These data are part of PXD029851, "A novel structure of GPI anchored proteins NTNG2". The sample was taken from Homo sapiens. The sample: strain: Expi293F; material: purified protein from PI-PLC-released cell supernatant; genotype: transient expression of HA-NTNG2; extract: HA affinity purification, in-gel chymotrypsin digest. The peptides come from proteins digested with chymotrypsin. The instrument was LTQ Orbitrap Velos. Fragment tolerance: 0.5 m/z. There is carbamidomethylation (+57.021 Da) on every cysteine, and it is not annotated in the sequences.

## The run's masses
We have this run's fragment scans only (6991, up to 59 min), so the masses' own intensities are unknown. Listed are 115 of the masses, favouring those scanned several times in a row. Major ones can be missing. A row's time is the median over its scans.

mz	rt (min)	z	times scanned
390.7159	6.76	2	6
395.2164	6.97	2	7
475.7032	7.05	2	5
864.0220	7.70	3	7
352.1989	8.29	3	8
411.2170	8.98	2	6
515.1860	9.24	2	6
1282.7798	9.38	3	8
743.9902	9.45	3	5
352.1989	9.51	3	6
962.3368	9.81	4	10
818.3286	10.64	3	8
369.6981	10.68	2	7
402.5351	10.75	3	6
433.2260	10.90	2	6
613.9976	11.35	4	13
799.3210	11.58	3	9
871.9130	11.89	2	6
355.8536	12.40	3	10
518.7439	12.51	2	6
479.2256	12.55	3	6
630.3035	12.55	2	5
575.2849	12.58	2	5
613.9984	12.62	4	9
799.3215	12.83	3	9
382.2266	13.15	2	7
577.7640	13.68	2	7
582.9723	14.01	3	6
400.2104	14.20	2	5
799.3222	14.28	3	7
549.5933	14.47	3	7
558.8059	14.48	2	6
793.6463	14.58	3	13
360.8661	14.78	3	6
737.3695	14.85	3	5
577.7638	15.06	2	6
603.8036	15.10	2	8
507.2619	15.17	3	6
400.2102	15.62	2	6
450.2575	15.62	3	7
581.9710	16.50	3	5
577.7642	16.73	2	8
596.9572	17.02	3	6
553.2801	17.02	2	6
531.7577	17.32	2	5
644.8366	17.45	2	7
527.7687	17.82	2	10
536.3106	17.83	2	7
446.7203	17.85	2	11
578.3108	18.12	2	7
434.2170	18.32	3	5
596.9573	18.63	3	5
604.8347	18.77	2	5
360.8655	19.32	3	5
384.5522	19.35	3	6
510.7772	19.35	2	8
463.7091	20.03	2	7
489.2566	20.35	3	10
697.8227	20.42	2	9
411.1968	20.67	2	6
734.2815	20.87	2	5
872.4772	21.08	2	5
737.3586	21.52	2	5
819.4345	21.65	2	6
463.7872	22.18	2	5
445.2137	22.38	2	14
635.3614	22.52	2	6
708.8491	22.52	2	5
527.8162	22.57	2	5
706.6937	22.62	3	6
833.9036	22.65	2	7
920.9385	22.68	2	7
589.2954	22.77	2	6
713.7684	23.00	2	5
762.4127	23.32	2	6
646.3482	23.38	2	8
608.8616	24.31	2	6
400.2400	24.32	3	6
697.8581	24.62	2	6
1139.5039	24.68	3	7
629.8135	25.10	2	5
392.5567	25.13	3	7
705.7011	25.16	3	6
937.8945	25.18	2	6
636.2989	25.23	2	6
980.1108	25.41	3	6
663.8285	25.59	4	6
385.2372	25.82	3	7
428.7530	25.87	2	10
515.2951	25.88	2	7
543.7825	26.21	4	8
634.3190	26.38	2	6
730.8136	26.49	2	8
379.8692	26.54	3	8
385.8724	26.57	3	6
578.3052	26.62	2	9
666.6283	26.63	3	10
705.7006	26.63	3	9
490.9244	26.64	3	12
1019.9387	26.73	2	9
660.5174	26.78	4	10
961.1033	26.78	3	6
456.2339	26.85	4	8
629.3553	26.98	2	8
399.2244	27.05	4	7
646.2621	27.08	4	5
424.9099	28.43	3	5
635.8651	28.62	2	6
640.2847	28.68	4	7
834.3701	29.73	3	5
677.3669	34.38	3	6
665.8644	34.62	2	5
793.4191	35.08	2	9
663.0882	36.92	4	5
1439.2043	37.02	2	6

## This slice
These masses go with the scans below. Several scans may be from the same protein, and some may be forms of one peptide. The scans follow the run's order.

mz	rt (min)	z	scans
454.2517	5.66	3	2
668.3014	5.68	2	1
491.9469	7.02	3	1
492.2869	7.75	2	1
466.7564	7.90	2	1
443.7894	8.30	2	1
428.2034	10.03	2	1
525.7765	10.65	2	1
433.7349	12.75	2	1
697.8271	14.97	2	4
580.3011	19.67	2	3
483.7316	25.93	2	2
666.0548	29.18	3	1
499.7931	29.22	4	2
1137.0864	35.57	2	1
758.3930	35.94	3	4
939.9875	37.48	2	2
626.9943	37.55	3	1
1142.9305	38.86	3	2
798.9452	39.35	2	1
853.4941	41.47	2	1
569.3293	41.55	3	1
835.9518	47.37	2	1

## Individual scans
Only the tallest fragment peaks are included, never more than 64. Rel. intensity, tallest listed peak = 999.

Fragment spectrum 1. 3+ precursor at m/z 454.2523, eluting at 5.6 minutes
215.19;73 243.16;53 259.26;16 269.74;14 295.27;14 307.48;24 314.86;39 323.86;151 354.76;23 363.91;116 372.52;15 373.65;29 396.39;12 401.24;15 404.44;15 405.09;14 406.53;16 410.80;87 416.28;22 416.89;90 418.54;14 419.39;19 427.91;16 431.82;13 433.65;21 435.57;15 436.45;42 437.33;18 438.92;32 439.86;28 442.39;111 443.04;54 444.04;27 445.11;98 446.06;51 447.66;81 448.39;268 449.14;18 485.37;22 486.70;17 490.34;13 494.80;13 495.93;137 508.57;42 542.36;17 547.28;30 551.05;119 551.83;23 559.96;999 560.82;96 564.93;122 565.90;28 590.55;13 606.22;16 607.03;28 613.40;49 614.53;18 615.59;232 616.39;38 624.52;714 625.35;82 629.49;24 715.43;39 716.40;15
Interpretation: IEKTNEERKTL (confidence 99%)
Marked peaks:
b2: 243.16
y5^2+: 323.86
b10^3+ or y10-H2O^3+: 410.80
y10^3+: 416.89
y7^2+: 445.11
p-H2O^3+: 448.39
y8^2+: 495.93
y9-H2O^2+: 551.05
y9^2+: 559.96
b9^2+: 564.93
b10^2+ or y10-H2O^2+: 615.59
y10^2+: 624.52
b6: 715.43
b6 13C: 716.40

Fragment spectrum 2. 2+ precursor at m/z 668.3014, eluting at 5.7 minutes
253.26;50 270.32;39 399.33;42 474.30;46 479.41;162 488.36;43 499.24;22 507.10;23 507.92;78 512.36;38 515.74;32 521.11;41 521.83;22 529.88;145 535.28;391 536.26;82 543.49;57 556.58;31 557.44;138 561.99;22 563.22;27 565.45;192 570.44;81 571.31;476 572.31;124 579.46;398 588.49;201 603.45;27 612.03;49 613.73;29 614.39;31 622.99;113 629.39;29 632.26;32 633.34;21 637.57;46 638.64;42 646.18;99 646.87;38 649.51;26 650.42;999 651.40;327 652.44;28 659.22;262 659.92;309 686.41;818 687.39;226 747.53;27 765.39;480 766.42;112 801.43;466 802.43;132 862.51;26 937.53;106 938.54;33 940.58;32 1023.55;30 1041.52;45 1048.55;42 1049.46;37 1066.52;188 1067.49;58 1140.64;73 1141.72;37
Interpretation: IREGDDDRTVC (confidence 99%)
Marked peaks:
b2-NH3: 253.26
b2: 270.32
b3: 399.33
b8^2+: 479.41
b9^2+: 529.88
y4: 535.28
y4 13C: 536.26
b5: 571.31
b5 13C: 572.31
b10^2+: 579.46
y10^2+: 612.03
y5: 650.42
y5 13C: 651.40
p-H2O^2+: 659.22
b6: 686.41
b6 13C: 687.39
y6: 765.39
y6 13C: 766.42
b7: 801.43
b7 13C: 802.43
y7-H2O: 862.51
y8: 937.53
y8 13C: 938.54
b8-NH3: 940.58
b9-NH3: 1041.52
y9-H2O: 1048.55
y9: 1066.52
y9 13C: 1067.49
b10-NH3: 1140.64
b10-NH3 13C: 1141.72

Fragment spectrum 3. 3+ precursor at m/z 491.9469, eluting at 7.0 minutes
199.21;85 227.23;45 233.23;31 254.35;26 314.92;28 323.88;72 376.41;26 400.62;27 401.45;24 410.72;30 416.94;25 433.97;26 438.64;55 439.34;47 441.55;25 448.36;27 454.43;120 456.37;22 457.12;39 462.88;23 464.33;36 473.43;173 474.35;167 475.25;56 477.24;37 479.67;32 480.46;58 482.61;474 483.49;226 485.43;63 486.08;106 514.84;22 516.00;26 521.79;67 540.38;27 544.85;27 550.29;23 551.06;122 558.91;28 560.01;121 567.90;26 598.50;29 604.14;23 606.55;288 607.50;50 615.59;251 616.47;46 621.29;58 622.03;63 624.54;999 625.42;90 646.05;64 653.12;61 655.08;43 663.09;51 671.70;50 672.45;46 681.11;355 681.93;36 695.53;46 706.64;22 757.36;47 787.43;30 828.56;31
Compared with scan 1, this peptide measures about 113.08 Da heavier. Recurring here: that scan's y9^2+ and y10^2+. Moved by the same mass, divided by the ion's charge: scan 1's b6 to 828.56 (b7 here), y10^3+ to 454.43 (y11^3+ here).
Interpretation: LIEKTNEERKTL (confidence 99%)
Marked peaks:
a2: 199.21
b2: 227.23
y2: 233.23
y11^3+: 454.43
p-H2O^3+: 486.08
y9-H2O^2+: 551.06
y9^2+: 560.01
y10-H2O^2+: 615.59
y10^2+: 624.54
y11^2+: 681.11
b7: 828.56

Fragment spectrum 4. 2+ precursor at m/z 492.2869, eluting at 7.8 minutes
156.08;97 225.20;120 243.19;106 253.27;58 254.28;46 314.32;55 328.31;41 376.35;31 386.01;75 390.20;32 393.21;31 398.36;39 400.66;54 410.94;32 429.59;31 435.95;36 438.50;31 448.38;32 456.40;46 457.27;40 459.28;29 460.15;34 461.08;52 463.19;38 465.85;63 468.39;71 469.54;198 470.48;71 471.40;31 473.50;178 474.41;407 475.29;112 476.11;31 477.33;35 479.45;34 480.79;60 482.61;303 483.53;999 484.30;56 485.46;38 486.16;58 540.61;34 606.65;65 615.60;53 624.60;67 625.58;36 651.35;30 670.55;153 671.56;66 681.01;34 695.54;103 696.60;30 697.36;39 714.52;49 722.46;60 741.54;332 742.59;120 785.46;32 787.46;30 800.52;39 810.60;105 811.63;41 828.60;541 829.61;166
Interpretation: LRVTTVASH (confidence 99%)
Marked peaks:
y1: 156.08
y2-H2O: 225.20
y2: 243.19
b2-NH3: 253.27
y3: 314.32
p-H2O^2+: 483.53
b6: 670.55
b6 13C: 671.56
y7: 714.52
b7: 741.54
b7 13C: 742.59
b8-H2O: 810.60
b8: 828.60
b8 13C: 829.61

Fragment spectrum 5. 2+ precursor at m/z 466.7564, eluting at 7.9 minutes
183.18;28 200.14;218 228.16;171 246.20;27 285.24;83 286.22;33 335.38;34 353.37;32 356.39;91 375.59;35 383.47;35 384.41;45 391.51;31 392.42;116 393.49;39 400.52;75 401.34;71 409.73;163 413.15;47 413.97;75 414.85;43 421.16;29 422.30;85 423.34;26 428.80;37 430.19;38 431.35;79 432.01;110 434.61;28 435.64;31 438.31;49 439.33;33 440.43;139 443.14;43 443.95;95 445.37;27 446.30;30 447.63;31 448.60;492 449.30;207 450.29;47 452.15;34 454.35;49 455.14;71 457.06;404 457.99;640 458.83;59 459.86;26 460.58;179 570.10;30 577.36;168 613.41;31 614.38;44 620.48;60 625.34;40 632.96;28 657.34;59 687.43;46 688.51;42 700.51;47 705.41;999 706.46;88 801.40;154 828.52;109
Interpretation: NIQKESTL (confidence 95%)
Marked peaks:
a2: 200.14
b2: 228.16
b3: 356.39
y7^2+: 409.73
y4: 449.30
y4 13C: 450.29
p-H2O^2+: 457.99
y5: 577.36
b5: 613.41
y6-H2O: 687.43
b6: 700.51
y6: 705.41
y6 13C: 706.46
b7: 801.40

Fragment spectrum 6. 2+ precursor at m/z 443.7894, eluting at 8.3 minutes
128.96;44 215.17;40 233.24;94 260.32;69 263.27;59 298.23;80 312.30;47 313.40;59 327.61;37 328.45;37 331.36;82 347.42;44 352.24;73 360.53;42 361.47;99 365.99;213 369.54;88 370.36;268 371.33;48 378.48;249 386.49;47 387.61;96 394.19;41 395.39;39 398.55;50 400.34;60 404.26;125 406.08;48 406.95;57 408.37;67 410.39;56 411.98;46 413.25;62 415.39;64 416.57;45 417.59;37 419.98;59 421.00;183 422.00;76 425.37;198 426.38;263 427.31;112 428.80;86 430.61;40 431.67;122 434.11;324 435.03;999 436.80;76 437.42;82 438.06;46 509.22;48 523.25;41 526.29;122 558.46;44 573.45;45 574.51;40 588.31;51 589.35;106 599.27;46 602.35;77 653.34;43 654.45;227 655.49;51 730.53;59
Interpretation: GVKQIKTL (confidence 99%)
Marked peaks:
y2-H2O: 215.17
y2: 233.24
y3: 361.47
y6^2+: 365.99
b7^2+: 378.48
b4: 413.25
p-H2O^2+: 435.03
b5: 526.29
y5: 602.35
b6: 654.45
b6 13C: 655.49
y6: 730.53

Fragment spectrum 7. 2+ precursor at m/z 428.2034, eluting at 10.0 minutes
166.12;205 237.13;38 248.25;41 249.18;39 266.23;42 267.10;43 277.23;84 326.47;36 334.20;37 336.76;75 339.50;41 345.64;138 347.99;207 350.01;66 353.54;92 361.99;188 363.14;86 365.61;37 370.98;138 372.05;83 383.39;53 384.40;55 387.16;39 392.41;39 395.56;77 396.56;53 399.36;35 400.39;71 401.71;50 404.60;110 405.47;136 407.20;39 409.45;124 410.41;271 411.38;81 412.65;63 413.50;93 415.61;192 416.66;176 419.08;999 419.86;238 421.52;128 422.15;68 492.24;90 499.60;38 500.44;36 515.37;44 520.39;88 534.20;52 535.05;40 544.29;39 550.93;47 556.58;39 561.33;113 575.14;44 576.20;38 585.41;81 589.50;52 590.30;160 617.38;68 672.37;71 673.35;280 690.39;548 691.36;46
Interpretation: QHPPTEF (confidence 99%)
Marked peaks:
y1: 166.12
b2: 266.23
p-H2O^2+: 419.08
b5-NH3: 544.29
b5: 561.33
y5: 590.30
b6-H2O: 672.37
b6-NH3: 673.35
b6: 690.39
b6 13C: 691.36

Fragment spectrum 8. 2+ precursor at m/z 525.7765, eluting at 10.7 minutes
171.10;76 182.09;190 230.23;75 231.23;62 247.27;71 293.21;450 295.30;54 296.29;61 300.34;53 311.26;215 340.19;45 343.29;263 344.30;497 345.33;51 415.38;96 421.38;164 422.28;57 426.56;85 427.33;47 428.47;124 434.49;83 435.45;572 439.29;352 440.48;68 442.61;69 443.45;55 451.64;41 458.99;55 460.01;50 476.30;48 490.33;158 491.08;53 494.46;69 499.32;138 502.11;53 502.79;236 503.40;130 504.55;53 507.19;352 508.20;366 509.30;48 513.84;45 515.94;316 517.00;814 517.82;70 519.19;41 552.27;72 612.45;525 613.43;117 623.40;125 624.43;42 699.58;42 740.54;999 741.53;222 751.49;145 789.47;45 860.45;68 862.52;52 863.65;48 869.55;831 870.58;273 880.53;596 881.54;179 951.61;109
Interpretation: VAEKALQEY (confidence 99%)
Marked peaks:
b2: 171.10
y1: 182.09
y2-H2O: 293.21
b3: 300.34
y2: 311.26
b4: 428.47
b8^2+: 435.45
y3: 439.29
y3 13C: 440.48
y8^2+: 476.30
b5: 499.32
p-H2O^2+: 517.00
y4: 552.27
b6: 612.45
b6 13C: 613.43
y5: 623.40
y5 13C: 624.43
b7: 740.54
b7 13C: 741.53
y6: 751.49
y7-H2O: 862.52
b8: 869.55
b8 13C: 870.58
y7: 880.53
y7 13C: 881.54
y8: 951.61

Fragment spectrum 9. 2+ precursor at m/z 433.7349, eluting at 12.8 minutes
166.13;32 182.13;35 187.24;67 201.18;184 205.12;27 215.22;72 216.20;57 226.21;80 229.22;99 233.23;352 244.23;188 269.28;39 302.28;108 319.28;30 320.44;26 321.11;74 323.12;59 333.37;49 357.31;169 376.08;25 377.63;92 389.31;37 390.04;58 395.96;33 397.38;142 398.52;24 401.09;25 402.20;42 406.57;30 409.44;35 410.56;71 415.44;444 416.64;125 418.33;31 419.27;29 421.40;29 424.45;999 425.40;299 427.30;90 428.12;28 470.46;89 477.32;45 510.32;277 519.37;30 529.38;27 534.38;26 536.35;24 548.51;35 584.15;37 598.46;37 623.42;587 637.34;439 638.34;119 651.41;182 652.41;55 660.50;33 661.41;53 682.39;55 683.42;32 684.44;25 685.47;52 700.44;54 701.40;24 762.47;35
Interpretation: NELLKSY (confidence 90%)
Marked peaks:
y1: 182.13
b2-H2O: 226.21
b2: 244.23
y2: 269.28
b3: 357.31
y3: 397.38
y3 13C: 398.52
p-H2O^2+: 424.45
b4: 470.46
y4: 510.32
b5: 598.46
y5: 623.42
b6: 685.47

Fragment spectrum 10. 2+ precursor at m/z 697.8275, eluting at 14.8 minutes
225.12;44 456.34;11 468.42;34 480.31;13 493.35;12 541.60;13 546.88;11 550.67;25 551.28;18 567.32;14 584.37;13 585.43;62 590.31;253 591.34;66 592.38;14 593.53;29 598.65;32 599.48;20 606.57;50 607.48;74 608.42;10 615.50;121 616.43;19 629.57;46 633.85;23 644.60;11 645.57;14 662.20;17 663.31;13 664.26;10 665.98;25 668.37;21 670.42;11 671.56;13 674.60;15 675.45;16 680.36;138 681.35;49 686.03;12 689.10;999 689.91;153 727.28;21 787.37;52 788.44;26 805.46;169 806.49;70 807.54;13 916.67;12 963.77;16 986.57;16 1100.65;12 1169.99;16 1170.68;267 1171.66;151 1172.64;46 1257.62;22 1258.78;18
Interpretation: HSPAFQHPPTEF (confidence 99%)
Marked peaks:
b2: 225.12
y5: 590.31
y5 13C: 591.34
b11^2+: 615.50
y11^2+: 629.57
b6: 668.37
p-H2O^2+: 689.10
y6: 727.28
b7-H2O: 787.37
b7: 805.46
b7 13C: 806.49
y10: 1170.68
y10 13C: 1171.66
y11: 1257.62
y11 13C: 1258.78

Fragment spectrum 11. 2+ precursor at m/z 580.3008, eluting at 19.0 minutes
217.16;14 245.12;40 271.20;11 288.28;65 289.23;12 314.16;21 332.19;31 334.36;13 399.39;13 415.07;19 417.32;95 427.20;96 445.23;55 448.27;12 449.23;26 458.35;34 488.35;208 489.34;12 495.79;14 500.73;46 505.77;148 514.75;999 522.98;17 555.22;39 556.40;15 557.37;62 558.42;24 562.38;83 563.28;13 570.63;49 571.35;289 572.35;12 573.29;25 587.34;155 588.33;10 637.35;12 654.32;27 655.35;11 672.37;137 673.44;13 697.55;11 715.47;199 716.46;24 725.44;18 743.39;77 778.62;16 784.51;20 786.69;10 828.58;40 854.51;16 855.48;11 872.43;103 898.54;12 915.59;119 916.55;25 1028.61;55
Interpretation: DESLQVAERL (confidence 99%)
Marked peaks:
b2: 245.12
y2: 288.28
b3-H2O: 314.16
b3: 332.19
y3: 417.32
b4-H2O: 427.20
b4: 445.23
y8^2+: 458.35
y4: 488.35
y4 13C: 489.34
b9-H2O^2+: 505.77
b9^2+: 514.75
b5-H2O: 555.22
b5-H2O 13C: 556.40
p-H2O^2+: 571.35
b5: 573.29
y5: 587.34
y5 13C: 588.33
b6-H2O: 654.32
b6: 672.37
b6 13C: 673.44
y6: 715.47
y6 13C: 716.46
b7: 743.39
y7: 828.58
b8: 872.43
y8: 915.59
y8 13C: 916.55
b9: 1028.61

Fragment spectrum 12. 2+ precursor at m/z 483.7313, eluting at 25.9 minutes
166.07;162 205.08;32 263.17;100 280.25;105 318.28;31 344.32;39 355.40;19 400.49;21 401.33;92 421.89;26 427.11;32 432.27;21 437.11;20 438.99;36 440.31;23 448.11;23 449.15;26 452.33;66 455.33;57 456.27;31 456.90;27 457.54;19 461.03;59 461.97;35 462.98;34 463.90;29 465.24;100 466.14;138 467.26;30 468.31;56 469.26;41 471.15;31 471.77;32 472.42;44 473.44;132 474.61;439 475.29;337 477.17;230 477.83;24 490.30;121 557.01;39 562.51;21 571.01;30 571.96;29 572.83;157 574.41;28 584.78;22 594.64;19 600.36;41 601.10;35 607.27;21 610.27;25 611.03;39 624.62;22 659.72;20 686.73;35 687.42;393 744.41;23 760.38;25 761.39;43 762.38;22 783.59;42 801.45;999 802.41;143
Interpretation: SPYEPLNF (confidence 99%)
Marked peaks:
y1: 166.07
y2-NH3: 263.17
y2: 280.25
p-H2O^2+: 474.61
b4: 477.17
y4: 490.30
b5: 574.41
b6: 687.42
b7: 801.45
b7 13C: 802.41

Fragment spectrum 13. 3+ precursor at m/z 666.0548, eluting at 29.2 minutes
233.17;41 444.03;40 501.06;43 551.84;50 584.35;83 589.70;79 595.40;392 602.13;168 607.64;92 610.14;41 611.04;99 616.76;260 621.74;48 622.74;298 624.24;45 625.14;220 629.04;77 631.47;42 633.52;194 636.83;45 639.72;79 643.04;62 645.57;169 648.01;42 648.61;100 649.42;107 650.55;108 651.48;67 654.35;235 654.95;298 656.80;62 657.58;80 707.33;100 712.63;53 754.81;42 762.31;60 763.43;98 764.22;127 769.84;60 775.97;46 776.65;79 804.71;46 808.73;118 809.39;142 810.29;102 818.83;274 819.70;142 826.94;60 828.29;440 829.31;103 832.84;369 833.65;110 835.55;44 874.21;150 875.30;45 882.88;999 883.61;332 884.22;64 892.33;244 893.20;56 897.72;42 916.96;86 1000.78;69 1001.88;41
Interpretation: VNKEIQNAVNGVKQIKTL (confidence 99%)
Marked peaks:
y2: 233.17
y9^2+: 501.06
b5 or b11^2+: 584.35
y16^3+: 595.40
b17^3+: 622.74
y12^2+: 643.04
y13^2+: 707.33
y14^2+: 763.43
b7-NH3 or b15-H2O^2+: 809.39
b15^2+ or y15-H2O^2+: 818.83
y15^2+: 828.29
b16^2+: 882.88
y16^2+: 892.33
y9: 1000.78
y9 13C: 1001.88

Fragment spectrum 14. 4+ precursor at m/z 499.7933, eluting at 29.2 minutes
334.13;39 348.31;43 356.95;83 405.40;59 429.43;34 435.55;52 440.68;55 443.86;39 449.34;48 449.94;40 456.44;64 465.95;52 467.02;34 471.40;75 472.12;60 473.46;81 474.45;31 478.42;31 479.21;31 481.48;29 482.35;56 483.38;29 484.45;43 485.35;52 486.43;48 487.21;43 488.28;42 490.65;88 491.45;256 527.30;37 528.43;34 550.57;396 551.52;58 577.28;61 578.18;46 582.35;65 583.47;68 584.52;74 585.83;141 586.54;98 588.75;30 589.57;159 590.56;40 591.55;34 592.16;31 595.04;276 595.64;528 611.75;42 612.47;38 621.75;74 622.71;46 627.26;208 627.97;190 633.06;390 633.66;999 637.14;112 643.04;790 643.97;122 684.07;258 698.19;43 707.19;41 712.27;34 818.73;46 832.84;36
Interpretation: VNKEIQNAVNGVKQIKTL (confidence 99%)
Marked peaks:
b6^2+: 356.95
b4: 471.40
y10^2+: 550.57
y11^2+: 585.83
y16^3+: 595.04
y17^3+: 633.06
b12^2+: 633.66
y12^2+: 643.04

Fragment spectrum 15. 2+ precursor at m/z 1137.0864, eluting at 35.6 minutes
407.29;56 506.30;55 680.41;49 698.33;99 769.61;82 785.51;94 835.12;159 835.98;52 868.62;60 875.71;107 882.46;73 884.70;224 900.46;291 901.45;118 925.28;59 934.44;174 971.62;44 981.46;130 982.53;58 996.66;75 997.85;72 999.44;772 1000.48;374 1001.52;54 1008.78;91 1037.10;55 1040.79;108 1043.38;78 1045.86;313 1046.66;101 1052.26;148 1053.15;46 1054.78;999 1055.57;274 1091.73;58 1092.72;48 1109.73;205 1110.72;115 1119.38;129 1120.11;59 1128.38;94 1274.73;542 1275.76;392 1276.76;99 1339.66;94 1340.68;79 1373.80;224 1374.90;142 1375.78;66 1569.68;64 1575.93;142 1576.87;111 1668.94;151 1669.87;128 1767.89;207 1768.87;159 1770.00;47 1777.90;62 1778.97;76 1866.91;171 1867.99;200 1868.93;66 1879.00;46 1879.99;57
Interpretation: VASHTSDSDVPSGVTEVVVKLF (confidence 99%)
Marked peaks:
y3: 407.29
y4: 506.30
b7-H2O: 680.41
b7: 698.33
b16^2+ or b8: 785.51
b17^2+: 835.12
b9-H2O: 882.46
b18^2+: 884.70
b9: 900.46
b9 13C: 901.45
y8 or b19^2+: 934.44
b10-H2O: 981.46
b10-H2O 13C: 982.53
b10: 999.44
b10 13C: 1000.48
y19^2+: 1008.78
y20^2+: 1052.26
b21^2+: 1054.78
p-H2O^2+: 1128.38
y12: 1274.73
y12 13C: 1275.76
b14: 1339.66
b14 13C: 1340.68
y13: 1373.80
y13 13C: 1374.90
b16: 1569.68
y15: 1575.93
y15 13C: 1576.87
b18: 1767.89
b18 13C: 1768.87
y17: 1777.90
y17 13C: 1778.97
b19: 1866.91
b19 13C: 1867.99
y18: 1879.00
y18 13C: 1879.99

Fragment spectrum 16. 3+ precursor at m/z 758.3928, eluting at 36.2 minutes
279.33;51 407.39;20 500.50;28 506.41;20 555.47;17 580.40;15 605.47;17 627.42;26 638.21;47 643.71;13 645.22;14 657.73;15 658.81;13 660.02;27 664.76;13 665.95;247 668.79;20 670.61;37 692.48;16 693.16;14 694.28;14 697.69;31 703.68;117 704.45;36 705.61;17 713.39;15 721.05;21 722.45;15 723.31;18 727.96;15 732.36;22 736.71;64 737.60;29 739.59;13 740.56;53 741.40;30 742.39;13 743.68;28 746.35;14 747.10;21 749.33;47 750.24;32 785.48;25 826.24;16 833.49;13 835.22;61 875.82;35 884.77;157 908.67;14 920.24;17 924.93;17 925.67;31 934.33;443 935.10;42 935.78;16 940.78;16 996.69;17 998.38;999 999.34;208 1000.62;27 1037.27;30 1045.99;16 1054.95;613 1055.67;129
The same neutral mass as scan 15, in a different charge state. Shared peaks include that scan's b18^2+, b21^2+ and y4.
Interpretation: VASHTSDSDVPSGVTEVVVKLF (confidence 90%)
Marked peaks:
y4: 506.41
b20^3+: 665.95
b21^3+: 703.68
b15^2+: 721.05
b18^2+: 884.77
y8 or b19^2+: 934.33
b20^2+: 998.38
b21^2+: 1054.95

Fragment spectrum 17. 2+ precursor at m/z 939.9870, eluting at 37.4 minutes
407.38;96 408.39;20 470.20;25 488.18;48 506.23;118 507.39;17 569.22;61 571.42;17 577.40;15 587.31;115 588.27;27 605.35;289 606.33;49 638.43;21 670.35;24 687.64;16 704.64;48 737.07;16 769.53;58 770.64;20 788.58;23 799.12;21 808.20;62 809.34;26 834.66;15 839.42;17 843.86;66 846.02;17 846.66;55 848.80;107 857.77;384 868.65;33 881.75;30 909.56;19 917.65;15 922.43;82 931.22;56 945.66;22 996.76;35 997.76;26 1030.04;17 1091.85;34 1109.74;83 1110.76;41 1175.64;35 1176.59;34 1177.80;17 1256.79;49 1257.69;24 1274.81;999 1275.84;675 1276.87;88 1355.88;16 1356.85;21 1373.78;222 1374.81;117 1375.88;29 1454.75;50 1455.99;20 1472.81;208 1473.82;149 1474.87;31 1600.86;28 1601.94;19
Against scan 15, the neutral mass is about 394.20 Da lighter. Shared peaks include that scan's y3 and y12. Shifted by that mass, divided by the ion's charge: that scan's b9 to 506.23 (b5 here), b14 to 945.66 (b10 here), b16 to 1175.64 (b12 here), b19 to 1472.81 (b15 here), b21^2+ to 857.77 (b17^2+ here).
Interpretation: TSDSDVPSGVTEVVVKLF (confidence 99%)
Marked peaks:
y3: 407.38
y3 13C: 408.39
b5-H2O: 488.18
b5: 506.23
b5 13C: 507.39
b6-H2O: 587.31
b6-H2O 13C: 588.27
b6 or y5: 605.35
y6: 704.64
y15^2+: 788.58
b17^2+: 857.77
p-H2O^2+: 931.22
b10: 945.66
b12: 1175.64
y12: 1274.81
y12 13C: 1275.84
y13-NH3: 1356.85
b14 or y13: 1373.78
b15-H2O: 1454.75
b15: 1472.81
b15 13C: 1473.82
b16: 1600.86
b16 13C: 1601.94

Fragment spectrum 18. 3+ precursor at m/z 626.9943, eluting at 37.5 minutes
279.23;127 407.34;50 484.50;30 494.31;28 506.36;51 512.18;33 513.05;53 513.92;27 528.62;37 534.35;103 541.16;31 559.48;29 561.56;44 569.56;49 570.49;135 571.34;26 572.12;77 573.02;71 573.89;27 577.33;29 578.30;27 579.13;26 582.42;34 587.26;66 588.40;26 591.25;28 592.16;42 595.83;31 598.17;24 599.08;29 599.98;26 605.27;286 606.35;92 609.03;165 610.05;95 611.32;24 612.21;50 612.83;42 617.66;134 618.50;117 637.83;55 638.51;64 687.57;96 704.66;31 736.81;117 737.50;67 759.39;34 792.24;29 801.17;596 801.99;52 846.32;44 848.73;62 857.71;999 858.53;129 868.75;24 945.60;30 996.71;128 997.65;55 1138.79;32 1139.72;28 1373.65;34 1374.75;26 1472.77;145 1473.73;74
Same neutral mass as scan 17, in a different charge state and at about the same time. The peaks in common include scan 17's b10, b15, b17^2+, y3 and y6.
Interpretation: TSDSDVPSGVTEVVVKLF (confidence 99%)
Marked peaks:
y2: 279.23
y3: 407.34
b6 or y5: 605.27
y13^2+ or b14^2+: 687.57
y6: 704.66
b15^2+: 736.81
b16^2+: 801.17
b17^2+: 857.71
b10: 945.60
b14: 1373.65
b14 13C: 1374.75
b15: 1472.77
b15 13C: 1473.73

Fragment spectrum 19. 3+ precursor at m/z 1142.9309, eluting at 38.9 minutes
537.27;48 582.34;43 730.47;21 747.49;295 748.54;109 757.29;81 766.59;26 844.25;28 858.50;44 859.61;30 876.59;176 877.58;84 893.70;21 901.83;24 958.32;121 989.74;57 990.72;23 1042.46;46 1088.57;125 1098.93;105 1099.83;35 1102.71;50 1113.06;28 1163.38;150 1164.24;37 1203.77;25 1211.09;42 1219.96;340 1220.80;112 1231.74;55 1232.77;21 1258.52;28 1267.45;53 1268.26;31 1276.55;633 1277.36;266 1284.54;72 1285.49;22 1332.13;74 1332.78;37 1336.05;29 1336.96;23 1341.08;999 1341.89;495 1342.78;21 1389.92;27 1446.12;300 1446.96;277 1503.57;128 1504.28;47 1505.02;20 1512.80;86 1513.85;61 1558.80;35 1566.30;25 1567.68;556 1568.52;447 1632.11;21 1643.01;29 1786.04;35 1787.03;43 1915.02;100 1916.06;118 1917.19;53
Interpretation: IAIASTTVETTDPEKEVEPALELLEPIDQKF (confidence 99%)
Marked peaks:
y4: 537.27
y6-NH3: 730.47
y6: 747.49
y6 13C: 748.54
b8 or y13^2+: 757.29
b16^2+: 844.25
y7: 876.59
y7 13C: 877.58
b17^2+: 893.70
b18^2+: 958.32
y8: 989.74
y8 13C: 990.72
b11: 1088.57
b21^2+: 1098.93
y9: 1102.71
b22^2+: 1163.38
b12: 1203.77
b23^2+: 1219.96
y10: 1231.74
y10 13C: 1232.77
b24^2+: 1276.55
b25^2+: 1341.08
b27^2+: 1446.12
b28^2+: 1503.57
y13: 1512.80
y13 13C: 1513.85
b29^2+: 1567.68
b17: 1786.04
b17 13C: 1787.03
b18: 1915.02
b18 13C: 1916.06

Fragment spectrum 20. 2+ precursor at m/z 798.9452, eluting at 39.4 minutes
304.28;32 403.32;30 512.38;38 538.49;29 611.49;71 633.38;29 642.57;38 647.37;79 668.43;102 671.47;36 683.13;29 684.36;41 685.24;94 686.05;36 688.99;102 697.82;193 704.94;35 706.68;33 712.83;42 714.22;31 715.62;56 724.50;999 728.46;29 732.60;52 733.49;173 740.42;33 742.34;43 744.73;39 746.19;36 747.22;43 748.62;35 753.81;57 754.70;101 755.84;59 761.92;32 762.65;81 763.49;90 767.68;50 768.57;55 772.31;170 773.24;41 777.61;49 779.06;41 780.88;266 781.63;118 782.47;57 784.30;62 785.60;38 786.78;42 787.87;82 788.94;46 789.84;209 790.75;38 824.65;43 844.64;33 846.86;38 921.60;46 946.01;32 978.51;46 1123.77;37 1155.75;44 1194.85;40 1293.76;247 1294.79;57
Interpretation: LAGEAPTLADLAAVTAL (confidence 90%)
Marked peaks:
y3: 304.28
y4: 403.32
p-H2O^2+: 789.84
b9: 824.65
b10-H2O: 921.60
b12: 1123.77
y12: 1155.75
b14: 1293.76
b14 13C: 1294.79

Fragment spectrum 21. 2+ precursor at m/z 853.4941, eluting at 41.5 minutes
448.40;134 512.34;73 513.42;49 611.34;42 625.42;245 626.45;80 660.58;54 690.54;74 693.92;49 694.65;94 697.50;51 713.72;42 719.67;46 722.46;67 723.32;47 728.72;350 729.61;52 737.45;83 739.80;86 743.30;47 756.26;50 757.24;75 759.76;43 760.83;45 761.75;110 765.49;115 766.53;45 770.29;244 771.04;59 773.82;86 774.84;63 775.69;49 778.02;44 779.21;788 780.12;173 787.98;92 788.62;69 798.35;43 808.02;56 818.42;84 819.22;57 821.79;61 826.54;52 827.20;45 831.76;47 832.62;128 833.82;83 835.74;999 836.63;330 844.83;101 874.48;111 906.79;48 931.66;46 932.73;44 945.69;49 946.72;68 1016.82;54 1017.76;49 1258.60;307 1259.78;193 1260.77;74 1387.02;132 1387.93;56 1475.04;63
Interpretation: TSFIGAIAIGDLVKSTL (confidence 99%)
Marked peaks:
y4: 448.40
y6: 660.58
b7: 690.54
b15-H2O^2+: 728.72
b15^2+: 737.45
y15^2+: 759.76
b8: 761.75
b16-H2O^2+: 779.21
b16^2+: 787.98
y8: 832.62
p-H2O^2+: 844.83
b9: 874.48
b10: 931.66
y9: 945.69
y10: 1016.82
b13: 1258.60
b13 13C: 1259.78
b14: 1387.02
b14 13C: 1387.93

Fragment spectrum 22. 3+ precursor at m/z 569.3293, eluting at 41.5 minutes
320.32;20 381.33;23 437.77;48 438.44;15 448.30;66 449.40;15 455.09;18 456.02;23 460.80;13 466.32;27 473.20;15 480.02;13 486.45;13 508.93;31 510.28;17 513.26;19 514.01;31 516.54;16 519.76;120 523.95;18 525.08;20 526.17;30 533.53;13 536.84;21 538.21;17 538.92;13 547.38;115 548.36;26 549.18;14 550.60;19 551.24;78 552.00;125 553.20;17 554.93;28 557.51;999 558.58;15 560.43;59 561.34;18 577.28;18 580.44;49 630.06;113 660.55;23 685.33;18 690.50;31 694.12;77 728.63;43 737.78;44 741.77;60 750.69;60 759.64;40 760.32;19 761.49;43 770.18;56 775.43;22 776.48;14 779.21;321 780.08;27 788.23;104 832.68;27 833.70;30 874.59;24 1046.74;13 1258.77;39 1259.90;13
Same neutral mass as scan 21, in a different charge state and at about the same time. The peaks in common include that scan's b7, b8, b9, b13, b16^2+, y4, y6 and y15^2+.
Interpretation: TSFIGAIAIGDLVKSTL (confidence 99%)
Marked peaks:
b8^2+: 381.33
b9^2+: 437.77
y4: 448.30
b10^2+: 466.32
y10^2+: 508.93
y5: 547.38
y5 13C: 548.36
b12^2+: 580.44
b13^2+: 630.06
y6: 660.55
b7: 690.50
b14^2+: 694.12
y15^2+: 759.64
b8: 761.49
y7: 775.43
y7 13C: 776.48
b16-H2O^2+: 779.21
b16^2+: 788.23
b9: 874.59
b13: 1258.77
b13 13C: 1259.90

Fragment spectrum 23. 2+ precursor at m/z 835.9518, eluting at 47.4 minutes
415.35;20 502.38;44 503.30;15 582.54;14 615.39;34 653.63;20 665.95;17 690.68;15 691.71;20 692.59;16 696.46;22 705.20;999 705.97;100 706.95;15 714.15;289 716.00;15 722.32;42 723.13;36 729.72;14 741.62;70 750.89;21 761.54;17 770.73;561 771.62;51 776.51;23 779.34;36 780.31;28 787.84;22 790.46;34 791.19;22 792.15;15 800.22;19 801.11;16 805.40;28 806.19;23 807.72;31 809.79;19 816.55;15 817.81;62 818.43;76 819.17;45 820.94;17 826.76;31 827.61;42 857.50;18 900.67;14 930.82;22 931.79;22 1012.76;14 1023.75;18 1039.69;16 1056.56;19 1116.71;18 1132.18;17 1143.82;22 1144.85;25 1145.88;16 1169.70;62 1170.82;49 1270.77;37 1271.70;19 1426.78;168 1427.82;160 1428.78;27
Interpretation: [+42.0106]-ADGELNVDSLITRLL (confidence 99%)
Marked peaks:
y4: 502.38
y4 13C: 503.30
y5: 615.39
b13-H2O^2+: 705.20
b13^2+: 714.15
b7: 741.62
b14^2+ or y14-H2O^2+: 770.73
y8: 930.82
y10: 1143.82
b11: 1169.70
b11 13C: 1170.82
b12: 1270.77
b12 13C: 1271.70
b13: 1426.78
b13 13C: 1427.82

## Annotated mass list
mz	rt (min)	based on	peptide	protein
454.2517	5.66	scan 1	IEKTNEERKTL	CLU
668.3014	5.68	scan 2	IREGDDDRTVC	CLU
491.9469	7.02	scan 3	LIEKTNEERKTL	CLU
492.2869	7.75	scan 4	LRVTTVASH	CLU
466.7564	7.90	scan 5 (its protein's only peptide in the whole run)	NIQKESTL	UBA52 (or a close relative) (rests on one peptide)
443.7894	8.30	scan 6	GVKQIKTL	CLU
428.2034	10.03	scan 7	QHPPTEF	CLU
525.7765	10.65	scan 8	VAEKALQEY	CLU
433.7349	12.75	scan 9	NELLKSY	CLU
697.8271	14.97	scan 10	HSPAFQHPPTEF	CLU
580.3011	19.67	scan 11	DESLQVAERL	CLU
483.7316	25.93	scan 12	SPYEPLNF	CLU
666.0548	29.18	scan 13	VNKEIQNAVNGVKQIKTL	CLU
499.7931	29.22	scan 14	VNKEIQNAVNGVKQIKTL	CLU
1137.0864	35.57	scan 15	VASHTSDSDVPSGVTEVVVKLF	CLU
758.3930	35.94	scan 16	VASHTSDSDVPSGVTEVVVKLF	CLU
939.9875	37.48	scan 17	TSDSDVPSGVTEVVVKLF	CLU
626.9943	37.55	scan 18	TSDSDVPSGVTEVVVKLF	CLU
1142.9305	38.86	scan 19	IAIASTTVETTDPEKEVEPALELLEPIDQKF	GDI1
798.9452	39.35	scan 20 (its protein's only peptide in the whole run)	LAGEAPTLADLAAVTAL	VARS1 (rests on one peptide)
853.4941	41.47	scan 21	TSFIGAIAIGDLVKSTL	CCT2
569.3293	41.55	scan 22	TSFIGAIAIGDLVKSTL	CCT2
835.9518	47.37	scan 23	[+42.0106]-ADGELNVDSLITRLL	PPP1CB

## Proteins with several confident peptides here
- Scans 1, 2, 3, 4, 6, 7, 8, 9, 10, 11, 12, 13, 14, 15, 16, 17 and 18: 14 peptides of Clusterin (CLU, P10909). These scans cover residues 42-70, 233-240, 263-285, 328-337, 342-348, 384-410 and 434-442 of its 449 residues.